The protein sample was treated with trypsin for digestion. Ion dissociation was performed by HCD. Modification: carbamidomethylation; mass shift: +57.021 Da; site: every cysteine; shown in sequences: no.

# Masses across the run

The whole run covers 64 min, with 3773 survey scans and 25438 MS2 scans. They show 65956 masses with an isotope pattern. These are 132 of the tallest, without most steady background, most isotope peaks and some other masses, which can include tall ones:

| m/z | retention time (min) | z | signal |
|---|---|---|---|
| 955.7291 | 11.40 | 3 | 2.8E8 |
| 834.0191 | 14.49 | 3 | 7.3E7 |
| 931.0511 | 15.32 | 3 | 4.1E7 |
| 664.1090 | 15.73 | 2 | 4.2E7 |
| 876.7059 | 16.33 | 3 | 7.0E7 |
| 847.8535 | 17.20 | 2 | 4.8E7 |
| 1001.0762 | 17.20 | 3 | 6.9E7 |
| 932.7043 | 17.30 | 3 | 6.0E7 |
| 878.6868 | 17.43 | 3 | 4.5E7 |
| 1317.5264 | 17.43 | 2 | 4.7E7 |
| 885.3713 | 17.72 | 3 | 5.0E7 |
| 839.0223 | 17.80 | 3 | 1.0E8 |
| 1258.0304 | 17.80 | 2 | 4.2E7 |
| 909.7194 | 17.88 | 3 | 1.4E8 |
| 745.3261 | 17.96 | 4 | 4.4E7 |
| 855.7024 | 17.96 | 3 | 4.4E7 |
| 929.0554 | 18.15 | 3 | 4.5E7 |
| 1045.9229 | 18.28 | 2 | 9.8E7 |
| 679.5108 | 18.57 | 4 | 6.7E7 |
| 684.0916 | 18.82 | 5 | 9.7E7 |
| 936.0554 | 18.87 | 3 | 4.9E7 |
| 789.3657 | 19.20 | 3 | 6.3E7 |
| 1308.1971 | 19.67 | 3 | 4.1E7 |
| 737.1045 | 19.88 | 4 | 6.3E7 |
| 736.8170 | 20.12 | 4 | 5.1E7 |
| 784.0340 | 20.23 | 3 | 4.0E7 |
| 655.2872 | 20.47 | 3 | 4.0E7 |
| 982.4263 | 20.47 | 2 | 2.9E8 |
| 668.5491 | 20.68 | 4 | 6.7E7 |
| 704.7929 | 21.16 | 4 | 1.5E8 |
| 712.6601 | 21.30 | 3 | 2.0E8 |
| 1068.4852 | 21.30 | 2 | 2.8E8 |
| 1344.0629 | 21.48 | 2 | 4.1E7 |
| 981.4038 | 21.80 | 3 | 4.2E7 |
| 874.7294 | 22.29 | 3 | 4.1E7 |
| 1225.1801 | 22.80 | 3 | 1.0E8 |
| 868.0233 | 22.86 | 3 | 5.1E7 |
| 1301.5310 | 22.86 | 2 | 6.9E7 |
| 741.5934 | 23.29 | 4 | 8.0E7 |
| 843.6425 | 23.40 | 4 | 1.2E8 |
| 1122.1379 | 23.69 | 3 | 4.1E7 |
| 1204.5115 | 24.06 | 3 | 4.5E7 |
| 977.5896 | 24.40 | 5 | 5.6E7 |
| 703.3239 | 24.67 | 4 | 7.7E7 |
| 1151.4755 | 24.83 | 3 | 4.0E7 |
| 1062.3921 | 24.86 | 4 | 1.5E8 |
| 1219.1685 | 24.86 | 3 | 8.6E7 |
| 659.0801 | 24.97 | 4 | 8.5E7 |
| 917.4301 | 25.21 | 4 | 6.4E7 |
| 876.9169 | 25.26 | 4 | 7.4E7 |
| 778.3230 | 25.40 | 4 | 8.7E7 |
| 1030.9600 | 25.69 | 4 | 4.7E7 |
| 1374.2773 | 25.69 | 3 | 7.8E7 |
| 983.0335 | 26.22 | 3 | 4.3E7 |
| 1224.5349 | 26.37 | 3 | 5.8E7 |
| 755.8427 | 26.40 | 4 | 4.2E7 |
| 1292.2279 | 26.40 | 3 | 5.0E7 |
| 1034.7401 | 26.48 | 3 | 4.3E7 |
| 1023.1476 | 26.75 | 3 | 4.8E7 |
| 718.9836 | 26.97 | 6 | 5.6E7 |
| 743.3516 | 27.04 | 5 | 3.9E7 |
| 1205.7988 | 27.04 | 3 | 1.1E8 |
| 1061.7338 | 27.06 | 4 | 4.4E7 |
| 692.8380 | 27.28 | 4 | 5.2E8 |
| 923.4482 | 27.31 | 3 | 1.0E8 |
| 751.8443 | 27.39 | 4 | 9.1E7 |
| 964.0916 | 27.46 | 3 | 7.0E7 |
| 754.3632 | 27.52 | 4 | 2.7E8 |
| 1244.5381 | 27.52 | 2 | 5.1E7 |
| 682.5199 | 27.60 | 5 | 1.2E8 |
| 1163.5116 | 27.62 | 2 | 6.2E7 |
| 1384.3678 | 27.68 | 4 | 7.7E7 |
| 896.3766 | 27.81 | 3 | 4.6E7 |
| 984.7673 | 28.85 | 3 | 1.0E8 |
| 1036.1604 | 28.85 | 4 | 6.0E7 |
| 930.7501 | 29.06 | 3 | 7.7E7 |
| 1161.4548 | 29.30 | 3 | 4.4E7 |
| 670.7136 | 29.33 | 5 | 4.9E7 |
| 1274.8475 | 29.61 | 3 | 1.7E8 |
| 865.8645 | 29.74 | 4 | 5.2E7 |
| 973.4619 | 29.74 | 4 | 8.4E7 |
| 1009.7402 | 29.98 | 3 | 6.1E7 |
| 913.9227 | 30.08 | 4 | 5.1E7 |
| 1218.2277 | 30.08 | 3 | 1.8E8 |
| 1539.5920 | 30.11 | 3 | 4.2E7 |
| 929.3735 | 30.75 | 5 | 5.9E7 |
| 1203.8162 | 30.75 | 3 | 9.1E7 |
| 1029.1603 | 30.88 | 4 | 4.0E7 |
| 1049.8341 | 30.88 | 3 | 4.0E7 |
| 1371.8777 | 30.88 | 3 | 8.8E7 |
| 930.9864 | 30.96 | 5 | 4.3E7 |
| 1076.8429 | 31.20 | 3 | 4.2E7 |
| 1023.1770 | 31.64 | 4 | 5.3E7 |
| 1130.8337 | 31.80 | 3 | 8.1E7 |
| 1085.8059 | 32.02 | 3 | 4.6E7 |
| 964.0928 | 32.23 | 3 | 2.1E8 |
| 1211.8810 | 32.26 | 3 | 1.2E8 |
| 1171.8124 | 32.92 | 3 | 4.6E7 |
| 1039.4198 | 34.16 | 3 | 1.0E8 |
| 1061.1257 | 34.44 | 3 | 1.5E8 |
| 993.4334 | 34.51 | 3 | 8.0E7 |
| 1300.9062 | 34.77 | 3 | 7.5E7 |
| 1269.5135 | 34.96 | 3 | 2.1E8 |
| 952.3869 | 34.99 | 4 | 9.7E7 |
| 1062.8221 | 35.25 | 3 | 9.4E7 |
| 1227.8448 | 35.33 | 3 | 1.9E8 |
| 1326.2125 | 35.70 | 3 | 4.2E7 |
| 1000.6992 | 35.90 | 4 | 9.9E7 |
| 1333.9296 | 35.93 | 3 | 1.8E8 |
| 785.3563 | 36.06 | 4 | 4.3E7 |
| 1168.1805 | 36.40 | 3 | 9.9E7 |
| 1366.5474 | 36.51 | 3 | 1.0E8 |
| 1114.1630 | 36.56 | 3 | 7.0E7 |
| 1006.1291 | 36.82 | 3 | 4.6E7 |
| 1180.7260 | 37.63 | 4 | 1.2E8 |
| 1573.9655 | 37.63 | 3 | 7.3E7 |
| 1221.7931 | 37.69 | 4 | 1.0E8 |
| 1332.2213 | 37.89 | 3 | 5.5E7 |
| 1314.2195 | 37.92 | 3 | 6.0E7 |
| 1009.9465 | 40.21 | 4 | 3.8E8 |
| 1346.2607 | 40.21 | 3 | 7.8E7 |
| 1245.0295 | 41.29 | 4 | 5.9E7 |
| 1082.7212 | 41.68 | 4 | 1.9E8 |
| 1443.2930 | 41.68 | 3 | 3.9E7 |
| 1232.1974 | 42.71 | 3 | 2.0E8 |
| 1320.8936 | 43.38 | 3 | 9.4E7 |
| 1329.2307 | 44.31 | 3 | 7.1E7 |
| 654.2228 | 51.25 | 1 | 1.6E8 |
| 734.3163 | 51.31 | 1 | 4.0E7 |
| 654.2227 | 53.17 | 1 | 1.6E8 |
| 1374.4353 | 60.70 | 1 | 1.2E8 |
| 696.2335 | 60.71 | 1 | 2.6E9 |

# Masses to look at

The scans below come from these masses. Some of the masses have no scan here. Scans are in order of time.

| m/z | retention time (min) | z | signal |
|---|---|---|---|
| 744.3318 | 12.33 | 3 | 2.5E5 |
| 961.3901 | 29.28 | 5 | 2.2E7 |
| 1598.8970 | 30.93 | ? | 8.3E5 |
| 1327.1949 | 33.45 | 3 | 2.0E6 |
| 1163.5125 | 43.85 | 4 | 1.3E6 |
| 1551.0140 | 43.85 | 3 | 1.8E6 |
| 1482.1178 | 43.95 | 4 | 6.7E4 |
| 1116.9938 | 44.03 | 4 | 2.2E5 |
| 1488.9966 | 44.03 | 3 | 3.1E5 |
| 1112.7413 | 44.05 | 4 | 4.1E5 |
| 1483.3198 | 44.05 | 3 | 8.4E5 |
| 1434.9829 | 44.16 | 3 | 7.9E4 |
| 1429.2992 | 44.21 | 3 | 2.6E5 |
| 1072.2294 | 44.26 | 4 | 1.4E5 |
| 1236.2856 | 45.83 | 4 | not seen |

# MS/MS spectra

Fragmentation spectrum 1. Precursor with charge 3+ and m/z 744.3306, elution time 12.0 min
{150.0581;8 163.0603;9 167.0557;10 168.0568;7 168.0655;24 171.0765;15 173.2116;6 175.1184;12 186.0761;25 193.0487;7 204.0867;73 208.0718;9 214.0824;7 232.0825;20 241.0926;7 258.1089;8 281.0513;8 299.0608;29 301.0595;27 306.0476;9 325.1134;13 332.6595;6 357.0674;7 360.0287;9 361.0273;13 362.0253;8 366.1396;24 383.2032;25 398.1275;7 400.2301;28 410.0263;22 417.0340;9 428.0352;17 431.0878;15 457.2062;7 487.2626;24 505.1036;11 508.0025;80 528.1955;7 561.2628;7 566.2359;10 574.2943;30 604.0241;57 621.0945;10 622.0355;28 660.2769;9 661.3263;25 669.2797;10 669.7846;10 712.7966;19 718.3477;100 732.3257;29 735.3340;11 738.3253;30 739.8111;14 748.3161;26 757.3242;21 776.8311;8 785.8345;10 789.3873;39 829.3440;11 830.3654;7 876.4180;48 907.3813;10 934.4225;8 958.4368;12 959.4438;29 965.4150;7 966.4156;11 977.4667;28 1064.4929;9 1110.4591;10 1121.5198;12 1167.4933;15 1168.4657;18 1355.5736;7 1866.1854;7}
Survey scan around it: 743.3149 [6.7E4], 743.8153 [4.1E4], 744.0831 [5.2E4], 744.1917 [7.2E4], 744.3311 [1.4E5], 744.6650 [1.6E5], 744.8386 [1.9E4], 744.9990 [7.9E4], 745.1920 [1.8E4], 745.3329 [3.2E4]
Ions assigned: 175.1184 [y1]; 400.2301 [y4]; 487.2626 [y5]; 574.2943 [y6]; 661.3263 [y7]; 718.3477 [y8]; 789.3873 [y9]; 876.4180 [y10]; 977.4667 [y11]; 1064.4929 [y12]; 1121.5198 [y13]; 561.2628 [b6]; 735.3340 [b8]; 966.4156 [b11]; 1110.4591 [b13]; 1167.4933 [b14]; 1355.5736 [b16]; 757.3242 [b18++]; 785.8345 [b19++]; 829.3440 [b20++]; 383.2032 [y4-NH3]; 959.4438 [y11-H2O]; 457.2062 [b5-NH3]; 669.2797 [b16-H2O++]; 712.7966 [b17-H2O++]; 748.3161 [b18-H2O++]; 776.8311 [b19-H2O++]; 907.3813 [b22-H2O++]; 738.3253 [prec-H2O+++]; 669.7846 [b16-H2O++ isotope]
Rank 1: KSSGNSSSSGSGSGSTSAGSSSPGAR - confident, 99%

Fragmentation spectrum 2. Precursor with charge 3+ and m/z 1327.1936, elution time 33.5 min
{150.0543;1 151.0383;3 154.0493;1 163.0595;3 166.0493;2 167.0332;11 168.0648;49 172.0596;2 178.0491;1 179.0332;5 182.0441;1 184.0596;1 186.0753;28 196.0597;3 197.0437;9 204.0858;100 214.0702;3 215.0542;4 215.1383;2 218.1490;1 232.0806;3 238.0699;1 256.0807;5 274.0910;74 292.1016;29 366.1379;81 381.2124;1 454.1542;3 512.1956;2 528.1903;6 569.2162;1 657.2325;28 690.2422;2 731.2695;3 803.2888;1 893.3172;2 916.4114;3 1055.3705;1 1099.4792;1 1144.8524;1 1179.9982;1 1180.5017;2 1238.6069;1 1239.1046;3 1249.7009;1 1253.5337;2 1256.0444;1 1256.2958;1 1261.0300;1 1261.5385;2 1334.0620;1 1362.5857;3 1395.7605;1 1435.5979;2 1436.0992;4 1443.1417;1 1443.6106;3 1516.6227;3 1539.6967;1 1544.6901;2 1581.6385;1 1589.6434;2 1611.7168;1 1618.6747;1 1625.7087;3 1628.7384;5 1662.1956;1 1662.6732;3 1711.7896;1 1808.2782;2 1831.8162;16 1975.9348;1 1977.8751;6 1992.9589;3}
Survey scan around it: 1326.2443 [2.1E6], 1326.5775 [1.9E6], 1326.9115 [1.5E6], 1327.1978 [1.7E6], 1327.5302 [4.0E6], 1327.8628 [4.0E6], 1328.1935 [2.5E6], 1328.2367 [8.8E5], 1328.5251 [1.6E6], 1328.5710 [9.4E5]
Ions assigned: nothing assigned
Rank 1: none found

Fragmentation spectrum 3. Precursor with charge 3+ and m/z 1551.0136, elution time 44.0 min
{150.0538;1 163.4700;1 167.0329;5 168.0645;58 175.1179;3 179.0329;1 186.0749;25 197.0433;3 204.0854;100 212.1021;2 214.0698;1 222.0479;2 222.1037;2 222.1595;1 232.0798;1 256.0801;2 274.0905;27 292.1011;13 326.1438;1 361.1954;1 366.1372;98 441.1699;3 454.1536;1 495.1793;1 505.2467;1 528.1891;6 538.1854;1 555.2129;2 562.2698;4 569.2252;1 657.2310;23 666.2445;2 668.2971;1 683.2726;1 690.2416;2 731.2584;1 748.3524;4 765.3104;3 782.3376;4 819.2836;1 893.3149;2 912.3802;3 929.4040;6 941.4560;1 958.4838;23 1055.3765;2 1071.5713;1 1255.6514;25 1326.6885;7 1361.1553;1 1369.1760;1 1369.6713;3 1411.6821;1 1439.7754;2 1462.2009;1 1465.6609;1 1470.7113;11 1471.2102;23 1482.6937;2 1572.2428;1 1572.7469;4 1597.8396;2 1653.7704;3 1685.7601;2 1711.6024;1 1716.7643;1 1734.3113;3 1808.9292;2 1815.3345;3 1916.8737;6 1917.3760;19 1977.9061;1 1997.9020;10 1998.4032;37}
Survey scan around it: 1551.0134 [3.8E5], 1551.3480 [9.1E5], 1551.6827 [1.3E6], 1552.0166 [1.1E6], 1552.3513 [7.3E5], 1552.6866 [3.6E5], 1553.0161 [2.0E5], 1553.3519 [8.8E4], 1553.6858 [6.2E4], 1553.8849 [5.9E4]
Ions assigned: 175.1179 [y1]; 361.1954 [y2]; 505.2467 [y4]; 562.2698 [y5]; 748.3524 [y6]; 958.4838 [y8]; 1071.5713 [y9]; 1255.6514 [y11]; 1326.6885 [y12]; 1439.7754 [y13]; 1597.8396 [y15]; 1808.9292 [y17]; 212.1021 [b2]; 326.1438 [b3]; 555.2129 [b5]; 683.2726 [b6]; 782.3376 [b7]; 929.4040 [b8]; 1482.6937 [b14]; 941.4560 [y8-NH3]; 538.1854 [b5-NH3]; 666.2445 [b6-NH3]; 765.3104 [b7-NH3]; 912.3802 [b8-NH3]; 1465.6609 [b14-NH3]; 168.0645 [oxonium HexNAc-2H2O]; 186.0749 [oxonium HexNAc-H2O]; 204.0854 [oxonium HexNAc]; 274.0905 [oxonium NeuAc-H2O]; 292.1011 [oxonium NeuAc]; 366.1372 [oxonium HexHexNAc]; 528.1891 [oxonium Hex2HexNAc]; 657.2310 [oxonium HexHexNAcNeuAc]; 1369.1760 [Y0++]; 1470.7113 [Y1++]; 1572.2428 [Y2++]; 1734.3113 [Y4++]; 1815.3345 [Y5++]; 441.1699 [int PNND]; 569.2252 [int PNNDQ]; 668.2971 [int PNNDQV]; 1369.6713 [Y0++ isotope]; 1471.2102 [Y1++ isotope]; 1572.7469 [Y2++ isotope]
Rank 1: NPNNDQVFPN(HexNAc4Hex5NeuAc1)GTLAPSIPIWGGSWR - fairly confident, 90%

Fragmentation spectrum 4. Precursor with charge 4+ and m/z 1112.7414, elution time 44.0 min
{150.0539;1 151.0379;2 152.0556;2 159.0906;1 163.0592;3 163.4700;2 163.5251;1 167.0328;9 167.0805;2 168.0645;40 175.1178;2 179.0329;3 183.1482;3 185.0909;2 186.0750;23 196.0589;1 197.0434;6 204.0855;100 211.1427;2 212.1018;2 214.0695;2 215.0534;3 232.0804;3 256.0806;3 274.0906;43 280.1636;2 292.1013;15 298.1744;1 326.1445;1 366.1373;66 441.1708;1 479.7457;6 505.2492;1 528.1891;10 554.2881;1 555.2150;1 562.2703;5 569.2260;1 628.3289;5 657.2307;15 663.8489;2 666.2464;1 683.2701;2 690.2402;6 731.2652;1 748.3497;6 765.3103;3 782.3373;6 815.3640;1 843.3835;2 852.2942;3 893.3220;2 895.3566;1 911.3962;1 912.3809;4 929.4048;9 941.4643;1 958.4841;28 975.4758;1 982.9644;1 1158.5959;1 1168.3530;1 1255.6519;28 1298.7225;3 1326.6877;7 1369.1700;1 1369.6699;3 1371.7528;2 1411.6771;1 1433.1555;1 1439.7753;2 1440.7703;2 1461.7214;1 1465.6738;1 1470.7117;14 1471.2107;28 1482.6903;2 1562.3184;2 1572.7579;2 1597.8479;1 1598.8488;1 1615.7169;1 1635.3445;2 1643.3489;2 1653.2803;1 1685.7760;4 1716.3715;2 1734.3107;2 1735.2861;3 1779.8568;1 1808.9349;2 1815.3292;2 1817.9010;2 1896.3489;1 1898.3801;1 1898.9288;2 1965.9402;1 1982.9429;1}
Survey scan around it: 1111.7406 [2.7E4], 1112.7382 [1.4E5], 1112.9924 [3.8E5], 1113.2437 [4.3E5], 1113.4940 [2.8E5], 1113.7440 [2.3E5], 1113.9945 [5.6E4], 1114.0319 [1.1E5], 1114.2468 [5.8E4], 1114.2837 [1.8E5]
Ions assigned: 175.1178 [y1]; 505.2492 [y4]; 562.2703 [y5]; 748.3497 [y6]; 958.4841 [y8]; 479.7457 [y8++]; 1158.5959 [y10]; 1255.6519 [y11]; 628.3289 [y11++]; 1326.6877 [y12]; 663.8489 [y12++]; 1439.7753 [y13]; 1597.8479 [y15]; 1808.9349 [y17]; 212.1018 [b2]; 326.1445 [b3]; 555.2150 [b5]; 683.2701 [b6]; 782.3373 [b7]; 929.4048 [b8]; 1482.6903 [b14]; 1779.8568 [b17]; 941.4643 [y8-NH3]; 666.2464 [b6-NH3]; 765.3103 [b7-NH3]; 911.3962 [b8-H2O]; 912.3809 [b8-NH3]; 1465.6738 [b14-NH3]; 168.0645 [oxonium HexNAc-2H2O]; 186.0750 [oxonium HexNAc-H2O]; 204.0855 [oxonium HexNAc]; 274.0906 [oxonium NeuAc-H2O]; 292.1013 [oxonium NeuAc]; 366.1373 [oxonium HexHexNAc]; 528.1891 [oxonium Hex2HexNAc]; 657.2307 [oxonium HexHexNAcNeuAc]; 1369.1700 [Y0++]; 1470.7117 [Y1++]; 1653.2803 [Y3++]; 1734.3107 [Y4++]; 1815.3292 [Y5++]; 167.0805 [int PS-H2O]; 183.1482 [int IP-CO]; 185.0909 [int PS]; 211.1427 [int IP]; 280.1636 [int PSI-H2O]; 298.1744 [int PSI]; 441.1708 [int PNND]; 554.2881 [int PNGTLA]; 569.2260 [int PNNDQ]; 159.0906 [imm W]; 1369.6699 [Y0++ isotope]; 1440.7703 [y13 isotope]; 1471.2107 [Y1++ isotope]; 1598.8488 [y15 isotope]
Rank 1: NPNNDQVFPN(HexNAc3Hex5NeuAc1)GTLAPSIPIWGGSWR - fairly confident, 90%

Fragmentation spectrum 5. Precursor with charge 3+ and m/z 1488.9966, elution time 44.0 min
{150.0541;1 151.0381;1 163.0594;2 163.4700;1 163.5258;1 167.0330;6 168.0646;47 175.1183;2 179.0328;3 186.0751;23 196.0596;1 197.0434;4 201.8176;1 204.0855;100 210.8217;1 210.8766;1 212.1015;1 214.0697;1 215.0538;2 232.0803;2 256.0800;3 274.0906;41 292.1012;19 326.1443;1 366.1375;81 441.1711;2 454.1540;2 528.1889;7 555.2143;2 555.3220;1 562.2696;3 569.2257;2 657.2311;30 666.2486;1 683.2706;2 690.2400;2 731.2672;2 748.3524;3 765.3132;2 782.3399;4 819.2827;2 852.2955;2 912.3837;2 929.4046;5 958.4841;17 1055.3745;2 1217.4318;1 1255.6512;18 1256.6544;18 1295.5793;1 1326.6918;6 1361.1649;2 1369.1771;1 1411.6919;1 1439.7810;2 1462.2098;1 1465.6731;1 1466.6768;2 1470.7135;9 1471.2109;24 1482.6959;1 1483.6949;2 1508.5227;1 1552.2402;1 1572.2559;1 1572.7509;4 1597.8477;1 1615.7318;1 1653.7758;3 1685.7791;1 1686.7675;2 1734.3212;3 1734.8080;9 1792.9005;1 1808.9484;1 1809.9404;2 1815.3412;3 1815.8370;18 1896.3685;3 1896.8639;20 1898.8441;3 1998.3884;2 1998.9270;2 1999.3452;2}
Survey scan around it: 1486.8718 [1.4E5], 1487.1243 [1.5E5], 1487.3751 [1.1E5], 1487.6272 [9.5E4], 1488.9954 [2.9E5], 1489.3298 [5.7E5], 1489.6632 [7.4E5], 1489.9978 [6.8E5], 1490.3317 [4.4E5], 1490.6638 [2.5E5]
Ions assigned: 175.1183 [y1]; 562.2696 [y5]; 748.3524 [y6]; 958.4841 [y8]; 1255.6512 [y11]; 1326.6918 [y12]; 1439.7810 [y13]; 1597.8477 [y15]; 1808.9484 [y17]; 212.1015 [b2]; 326.1443 [b3]; 555.2143 [b5]; 683.2706 [b6]; 782.3399 [b7]; 929.4046 [b8]; 1482.6959 [b14]; 666.2486 [b6-NH3]; 765.3132 [b7-NH3]; 912.3837 [b8-NH3]; 1465.6731 [b14-NH3]; 168.0646 [oxonium HexNAc-2H2O]; 186.0751 [oxonium HexNAc-H2O]; 204.0855 [oxonium HexNAc]; 366.1375 [oxonium HexHexNAc]; 528.1889 [oxonium Hex2HexNAc]; 1369.1771 [Y0++]; 1470.7135 [Y1++]; 1572.2559 [Y2++]; 1734.3212 [Y4++]; 1815.3412 [Y5++]; 441.1711 [int PNND]; 569.2257 [int PNNDQ]; 1256.6544 [y11 isotope]; 1466.6768 [b14-NH3 isotope]; 1471.2109 [Y1++ isotope]; 1483.6949 [b14 isotope]; 1572.7509 [Y2++ isotope]; 1734.8080 [Y4++ isotope]; 1809.9404 [y17 isotope]
Rank 1: NPNNDQVFPNGTLAPSIPIWGGSWR with an N-glycan of about 1728 Da, composition not settled - fairly confident, 90%

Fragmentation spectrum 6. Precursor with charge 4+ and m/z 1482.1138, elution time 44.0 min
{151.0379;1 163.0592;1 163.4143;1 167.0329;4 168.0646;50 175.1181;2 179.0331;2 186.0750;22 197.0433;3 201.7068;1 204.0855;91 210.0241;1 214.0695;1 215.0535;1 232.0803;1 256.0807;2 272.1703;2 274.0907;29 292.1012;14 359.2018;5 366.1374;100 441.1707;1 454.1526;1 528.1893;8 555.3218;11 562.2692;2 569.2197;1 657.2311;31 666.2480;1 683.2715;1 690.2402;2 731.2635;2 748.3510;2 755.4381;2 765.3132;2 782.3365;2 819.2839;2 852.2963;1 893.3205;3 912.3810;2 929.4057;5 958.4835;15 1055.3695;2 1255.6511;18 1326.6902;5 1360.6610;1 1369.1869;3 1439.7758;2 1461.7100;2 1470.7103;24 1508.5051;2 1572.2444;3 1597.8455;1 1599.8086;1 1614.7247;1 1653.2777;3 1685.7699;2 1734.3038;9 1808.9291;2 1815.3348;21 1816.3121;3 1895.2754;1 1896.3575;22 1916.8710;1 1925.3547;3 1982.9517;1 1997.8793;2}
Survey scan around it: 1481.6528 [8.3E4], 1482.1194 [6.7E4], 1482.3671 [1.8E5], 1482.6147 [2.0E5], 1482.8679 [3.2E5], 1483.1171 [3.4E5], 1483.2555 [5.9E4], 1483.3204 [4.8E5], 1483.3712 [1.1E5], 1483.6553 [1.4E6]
Ions assigned: 175.1181 [y1]; 562.2692 [y5]; 748.3510 [y6]; 958.4835 [y8]; 1255.6511 [y11]; 1326.6902 [y12]; 1439.7758 [y13]; 1597.8455 [y15]; 1808.9291 [y17]; 683.2715 [b6]; 782.3365 [b7]; 929.4057 [b8]; 666.2480 [b6-NH3]; 765.3132 [b7-NH3]; 912.3810 [b8-NH3]; 168.0646 [oxonium HexNAc-2H2O]; 186.0750 [oxonium HexNAc-H2O]; 204.0855 [oxonium HexNAc]; 366.1374 [oxonium HexHexNAc]; 528.1893 [oxonium Hex2HexNAc]; 1470.7103 [Y1++]; 1572.2444 [Y2++]; 1653.2777 [Y3++]; 1734.3038 [Y4++]; 1815.3348 [Y5++]; 441.1707 [int PNND]
Rank 1: NPNNDQVFPNGTLAPSIPIWGGSWR plus an N-glycan near 3188 Da; its composition is open - fairly confident, 90%

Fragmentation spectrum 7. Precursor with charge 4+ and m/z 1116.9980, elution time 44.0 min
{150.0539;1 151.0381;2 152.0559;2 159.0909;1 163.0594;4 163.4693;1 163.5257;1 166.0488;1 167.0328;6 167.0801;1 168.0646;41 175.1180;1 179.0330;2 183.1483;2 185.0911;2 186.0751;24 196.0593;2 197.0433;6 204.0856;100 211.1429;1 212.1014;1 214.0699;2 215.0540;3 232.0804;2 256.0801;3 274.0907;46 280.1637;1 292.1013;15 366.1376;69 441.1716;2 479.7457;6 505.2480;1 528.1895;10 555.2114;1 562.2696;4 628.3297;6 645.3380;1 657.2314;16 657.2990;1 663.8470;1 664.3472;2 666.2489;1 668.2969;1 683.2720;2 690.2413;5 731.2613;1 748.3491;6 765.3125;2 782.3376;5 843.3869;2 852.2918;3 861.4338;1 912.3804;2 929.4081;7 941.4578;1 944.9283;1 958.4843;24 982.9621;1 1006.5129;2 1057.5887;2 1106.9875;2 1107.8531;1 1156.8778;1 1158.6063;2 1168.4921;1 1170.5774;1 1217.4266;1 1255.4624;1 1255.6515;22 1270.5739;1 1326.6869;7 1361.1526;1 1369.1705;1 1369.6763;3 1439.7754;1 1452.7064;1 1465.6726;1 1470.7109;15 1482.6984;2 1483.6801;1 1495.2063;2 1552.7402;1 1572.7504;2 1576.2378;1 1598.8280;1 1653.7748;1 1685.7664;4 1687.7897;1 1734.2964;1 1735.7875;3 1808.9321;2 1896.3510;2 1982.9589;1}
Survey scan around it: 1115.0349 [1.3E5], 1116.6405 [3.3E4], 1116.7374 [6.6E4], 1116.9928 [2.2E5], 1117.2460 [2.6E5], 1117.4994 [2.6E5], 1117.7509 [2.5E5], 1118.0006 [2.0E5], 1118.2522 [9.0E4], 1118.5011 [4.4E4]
Ions assigned: 175.1180 [y1]; 505.2480 [y4]; 562.2696 [y5]; 748.3491 [y6]; 861.4338 [y7]; 958.4843 [y8]; 479.7457 [y8++]; 1158.6063 [y10]; 1255.6515 [y11]; 628.3297 [y11++]; 1326.6869 [y12]; 663.8470 [y12++]; 1439.7754 [y13]; 1808.9321 [y17]; 212.1014 [b2]; 555.2114 [b5]; 683.2720 [b6]; 782.3376 [b7]; 929.4081 [b8]; 1482.6984 [b14]; 941.4578 [y8-NH3]; 666.2489 [b6-NH3]; 765.3125 [b7-NH3]; 912.3804 [b8-NH3]; 1465.6726 [b14-NH3]; 168.0646 [oxonium HexNAc-2H2O]; 186.0751 [oxonium HexNAc-H2O]; 204.0856 [oxonium HexNAc]; 366.1376 [oxonium HexHexNAc]; 528.1895 [oxonium Hex2HexNAc]; 1369.1705 [Y0++]; 1470.7109 [Y1++]; 1734.2964 [Y4++]; 167.0801 [int PS-H2O]; 183.1483 [int IP-CO]; 185.0911 [int PS]; 211.1429 [int IP]; 441.1716 [int PNND]; 668.2969 [int PNNDQV]; 159.0909 [imm W]; 664.3472 [y12++ isotope]; 1369.6763 [Y0++ isotope]
Rank 1: NPNNDQVFPNGTLAPSIPIWGGSWR carrying about 1728 Da of N-glycan of unsettled composition - fairly confident, 90%

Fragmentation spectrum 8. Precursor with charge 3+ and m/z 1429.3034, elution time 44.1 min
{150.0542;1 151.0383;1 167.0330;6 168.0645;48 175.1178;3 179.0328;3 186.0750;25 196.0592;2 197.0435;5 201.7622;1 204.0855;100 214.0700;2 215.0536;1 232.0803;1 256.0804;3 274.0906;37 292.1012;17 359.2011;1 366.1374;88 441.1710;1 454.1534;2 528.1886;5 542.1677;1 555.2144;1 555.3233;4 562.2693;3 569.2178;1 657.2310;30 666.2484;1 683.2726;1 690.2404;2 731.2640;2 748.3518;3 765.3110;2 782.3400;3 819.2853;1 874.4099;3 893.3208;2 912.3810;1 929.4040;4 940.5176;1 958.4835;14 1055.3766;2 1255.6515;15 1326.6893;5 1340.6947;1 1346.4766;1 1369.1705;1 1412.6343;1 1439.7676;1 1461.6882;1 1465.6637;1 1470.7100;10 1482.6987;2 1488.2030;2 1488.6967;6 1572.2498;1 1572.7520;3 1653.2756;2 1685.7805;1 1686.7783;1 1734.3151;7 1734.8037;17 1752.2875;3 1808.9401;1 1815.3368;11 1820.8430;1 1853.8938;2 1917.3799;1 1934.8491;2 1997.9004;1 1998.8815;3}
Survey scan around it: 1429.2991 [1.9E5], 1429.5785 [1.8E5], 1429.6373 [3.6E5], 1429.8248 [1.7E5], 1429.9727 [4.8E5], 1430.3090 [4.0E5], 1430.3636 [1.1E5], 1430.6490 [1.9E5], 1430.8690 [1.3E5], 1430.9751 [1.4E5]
Ions assigned: 175.1178 [y1]; 562.2693 [y5]; 748.3518 [y6]; 958.4835 [y8]; 1255.6515 [y11]; 1326.6893 [y12]; 1439.7676 [y13]; 1808.9401 [y17]; 555.2144 [b5]; 683.2726 [b6]; 782.3400 [b7]; 929.4040 [b8]; 1482.6987 [b14]; 666.2484 [b6-NH3]; 765.3110 [b7-NH3]; 912.3810 [b8-NH3]; 1465.6637 [b14-NH3]; 168.0645 [oxonium HexNAc-2H2O]; 186.0750 [oxonium HexNAc-H2O]; 204.0855 [oxonium HexNAc]; 274.0906 [oxonium NeuAc-H2O]; 292.1012 [oxonium NeuAc]; 366.1374 [oxonium HexHexNAc]; 528.1886 [oxonium Hex2HexNAc]; 657.2310 [oxonium HexHexNAcNeuAc]; 1369.1705 [Y0++]; 1470.7100 [Y1++]; 1572.2498 [Y2++]; 1653.2756 [Y3++]; 1734.3151 [Y4++]; 1815.3368 [Y5++]; 441.1710 [int PNND]; 1572.7520 [Y2++ isotope]; 1734.8037 [Y4++ isotope]
Rank 1: NPNNDQVFPN(HexNAc3Hex4NeuAc1)GTLAPSIPIWGGSWR - fairly confident, 90%

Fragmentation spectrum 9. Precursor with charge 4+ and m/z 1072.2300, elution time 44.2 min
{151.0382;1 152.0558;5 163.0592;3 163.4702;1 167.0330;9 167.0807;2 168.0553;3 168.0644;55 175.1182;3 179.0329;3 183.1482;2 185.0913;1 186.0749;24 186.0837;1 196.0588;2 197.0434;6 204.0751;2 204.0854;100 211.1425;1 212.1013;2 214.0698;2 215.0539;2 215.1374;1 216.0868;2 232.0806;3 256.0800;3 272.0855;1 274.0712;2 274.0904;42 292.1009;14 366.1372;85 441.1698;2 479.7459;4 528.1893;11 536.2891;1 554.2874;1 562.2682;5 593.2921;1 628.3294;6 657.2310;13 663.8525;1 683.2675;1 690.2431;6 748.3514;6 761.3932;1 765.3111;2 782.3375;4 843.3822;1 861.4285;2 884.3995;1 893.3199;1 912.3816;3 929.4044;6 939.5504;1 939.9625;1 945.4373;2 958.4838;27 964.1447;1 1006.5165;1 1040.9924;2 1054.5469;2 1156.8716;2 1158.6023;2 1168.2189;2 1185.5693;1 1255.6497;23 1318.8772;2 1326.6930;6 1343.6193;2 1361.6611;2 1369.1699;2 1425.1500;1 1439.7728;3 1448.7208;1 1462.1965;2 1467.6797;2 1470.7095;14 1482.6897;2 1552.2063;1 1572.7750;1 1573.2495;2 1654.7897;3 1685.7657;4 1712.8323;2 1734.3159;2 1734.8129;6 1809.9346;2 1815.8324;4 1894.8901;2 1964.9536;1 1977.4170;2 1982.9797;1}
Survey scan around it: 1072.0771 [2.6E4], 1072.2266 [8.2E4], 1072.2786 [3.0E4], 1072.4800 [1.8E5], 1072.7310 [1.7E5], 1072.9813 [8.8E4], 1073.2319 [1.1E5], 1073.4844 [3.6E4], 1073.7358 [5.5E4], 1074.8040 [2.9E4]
Ions assigned: 175.1182 [y1]; 562.2682 [y5]; 748.3514 [y6]; 861.4285 [y7]; 958.4838 [y8]; 479.7459 [y8++]; 536.2891 [y9++]; 1158.6023 [y10]; 1255.6497 [y11]; 628.3294 [y11++]; 1326.6930 [y12]; 663.8525 [y12++]; 1439.7728 [y13]; 212.1013 [b2]; 683.2675 [b6]; 782.3375 [b7]; 929.4044 [b8]; 1482.6897 [b14]; 1054.5469 [y9-NH3]; 765.3111 [b7-NH3]; 912.3816 [b8-NH3]; 168.0644 [oxonium HexNAc-2H2O]; 186.0749 [oxonium HexNAc-H2O]; 204.0854 [oxonium HexNAc]; 274.0904 [oxonium NeuAc-H2O]; 292.1009 [oxonium NeuAc]; 366.1372 [oxonium HexHexNAc]; 528.1893 [oxonium Hex2HexNAc]; 657.2310 [oxonium HexHexNAcNeuAc]; 1369.1699 [Y0++]; 1470.7095 [Y1++]; 1734.3159 [Y4++]; 167.0807 [int PS-H2O]; 183.1482 [int IP-CO]; 185.0913 [int PS]; 211.1425 [int IP]; 215.1374 [int TL]; 441.1698 [int PNND]; 554.2874 [int PNGTLA]; 1734.8129 [Y4++ isotope]
Rank 1: NPNNDQVFPN(HexNAc3Hex4NeuAc1)GTLAPSIPIWGGSWR - fairly confident, 90%

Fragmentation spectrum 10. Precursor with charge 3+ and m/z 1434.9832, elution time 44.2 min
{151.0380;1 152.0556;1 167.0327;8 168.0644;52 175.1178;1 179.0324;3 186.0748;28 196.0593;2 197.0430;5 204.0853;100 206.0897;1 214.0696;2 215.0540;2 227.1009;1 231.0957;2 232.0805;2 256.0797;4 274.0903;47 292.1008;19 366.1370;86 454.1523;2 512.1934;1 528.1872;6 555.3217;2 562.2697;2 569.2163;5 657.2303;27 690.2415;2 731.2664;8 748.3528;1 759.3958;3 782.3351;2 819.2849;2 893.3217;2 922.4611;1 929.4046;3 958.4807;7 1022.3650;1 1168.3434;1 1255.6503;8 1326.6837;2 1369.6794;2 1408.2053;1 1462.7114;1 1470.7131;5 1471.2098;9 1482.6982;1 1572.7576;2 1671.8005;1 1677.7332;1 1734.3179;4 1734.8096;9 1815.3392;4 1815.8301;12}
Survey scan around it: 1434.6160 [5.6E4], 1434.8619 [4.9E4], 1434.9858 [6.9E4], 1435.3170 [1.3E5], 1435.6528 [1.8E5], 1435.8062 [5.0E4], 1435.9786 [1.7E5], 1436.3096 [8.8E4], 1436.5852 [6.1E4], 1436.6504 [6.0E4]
Ions assigned: 175.1178 [y1]; 562.2697 [y5]; 748.3528 [y6]; 958.4807 [y8]; 1255.6503 [y11]; 1326.6837 [y12]; 782.3351 [b7]; 929.4046 [b8]; 1482.6982 [b14]; 168.0644 [oxonium HexNAc-2H2O]; 186.0748 [oxonium HexNAc-H2O]; 204.0853 [oxonium HexNAc]; 366.1370 [oxonium HexHexNAc]; 512.1934 [oxonium HexHexNAcFuc]; 528.1872 [oxonium Hex2HexNAc]; 1470.7131 [Y1++]; 1734.3179 [Y4++]; 1815.3392 [Y5++]; 1471.2098 [Y1++ isotope]; 1734.8096 [Y4++ isotope]; 1815.8301 [Y5++ isotope]
Rank 1: NPNNDQVFPNGTLAPSIPIWGGSWR plus an N-glycan near 1566 Da; its composition is open - fairly confident, 90%

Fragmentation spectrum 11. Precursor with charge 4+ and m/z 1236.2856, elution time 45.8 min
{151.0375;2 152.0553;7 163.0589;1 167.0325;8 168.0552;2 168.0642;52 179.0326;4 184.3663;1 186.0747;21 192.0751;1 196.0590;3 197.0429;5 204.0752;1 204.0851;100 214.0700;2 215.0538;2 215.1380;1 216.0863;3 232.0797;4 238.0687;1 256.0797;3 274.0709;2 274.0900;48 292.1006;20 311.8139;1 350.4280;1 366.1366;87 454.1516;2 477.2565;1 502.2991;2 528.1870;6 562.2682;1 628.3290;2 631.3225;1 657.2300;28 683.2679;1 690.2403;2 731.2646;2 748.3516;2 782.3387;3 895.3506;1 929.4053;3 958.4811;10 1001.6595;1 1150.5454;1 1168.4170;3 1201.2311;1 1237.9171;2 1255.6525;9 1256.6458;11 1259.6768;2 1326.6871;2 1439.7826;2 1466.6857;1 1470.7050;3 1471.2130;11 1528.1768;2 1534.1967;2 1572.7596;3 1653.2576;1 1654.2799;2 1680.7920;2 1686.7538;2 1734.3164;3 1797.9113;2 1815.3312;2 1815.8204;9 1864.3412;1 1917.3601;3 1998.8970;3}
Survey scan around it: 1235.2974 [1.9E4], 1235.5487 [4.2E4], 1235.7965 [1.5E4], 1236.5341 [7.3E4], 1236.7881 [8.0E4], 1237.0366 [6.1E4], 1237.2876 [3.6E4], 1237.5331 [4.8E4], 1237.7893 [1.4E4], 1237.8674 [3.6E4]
Ions assigned: 562.2682 [y5]; 748.3516 [y6]; 958.4811 [y8]; 1255.6525 [y11]; 628.3290 [y11++]; 1326.6871 [y12]; 1439.7826 [y13]; 683.2679 [b6]; 782.3387 [b7]; 929.4053 [b8]; 168.0642 [oxonium HexNAc-2H2O]; 186.0747 [oxonium HexNAc-H2O]; 204.0851 [oxonium HexNAc]; 274.0900 [oxonium NeuAc-H2O]; 292.1006 [oxonium NeuAc]; 366.1366 [oxonium HexHexNAc]; 528.1870 [oxonium Hex2HexNAc]; 657.2300 [oxonium HexHexNAcNeuAc]; 1470.7050 [Y1++]; 1653.2576 [Y3++]; 1734.3164 [Y4++]; 1815.3312 [Y5++]; 215.1380 [int TL]; 1256.6458 [y11 isotope]; 1815.8204 [Y5++ isotope]
Rank 1: NPNNDQVFPN(HexNAc4Hex5NeuAc2)GTLAPSIPIWGGSWR - fairly confident, 90%

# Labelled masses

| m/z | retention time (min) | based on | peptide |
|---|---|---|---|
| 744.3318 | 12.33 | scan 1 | KSSGNSSSSGSGSGSTSAGSSSPGAR |
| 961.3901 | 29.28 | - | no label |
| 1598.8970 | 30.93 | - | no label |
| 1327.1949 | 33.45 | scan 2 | no label |
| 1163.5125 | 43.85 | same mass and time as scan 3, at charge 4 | NPNNDQVFPN(HexNAc4Hex5NeuAc1)GTLAPSIPIWGGSWR |
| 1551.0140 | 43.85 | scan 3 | NPNNDQVFPN(HexNAc4Hex5NeuAc1)GTLAPSIPIWGGSWR |
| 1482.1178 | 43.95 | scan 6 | NPNNDQVFPNGTLAPSIPIWGGSWR with an N-glycan of about 3188 Da, composition not settled |
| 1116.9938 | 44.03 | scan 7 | NPNNDQVFPNGTLAPSIPIWGGSWR plus an N-glycan near 1728 Da; its composition is open |
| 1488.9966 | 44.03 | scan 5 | NPNNDQVFPNGTLAPSIPIWGGSWR with an N-glycan of about 1728 Da, composition not settled |
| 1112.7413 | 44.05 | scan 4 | NPNNDQVFPN(HexNAc3Hex5NeuAc1)GTLAPSIPIWGGSWR |
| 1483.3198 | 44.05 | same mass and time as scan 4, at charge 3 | NPNNDQVFPN(HexNAc3Hex5NeuAc1)GTLAPSIPIWGGSWR |
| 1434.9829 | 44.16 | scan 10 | NPNNDQVFPNGTLAPSIPIWGGSWR plus an N-glycan near 1566 Da; its composition is open |
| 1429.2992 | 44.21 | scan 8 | NPNNDQVFPN(HexNAc3Hex4NeuAc1)GTLAPSIPIWGGSWR |
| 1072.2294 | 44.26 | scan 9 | NPNNDQVFPN(HexNAc3Hex4NeuAc1)GTLAPSIPIWGGSWR |
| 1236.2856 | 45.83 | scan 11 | NPNNDQVFPN(HexNAc4Hex5NeuAc2)GTLAPSIPIWGGSWR |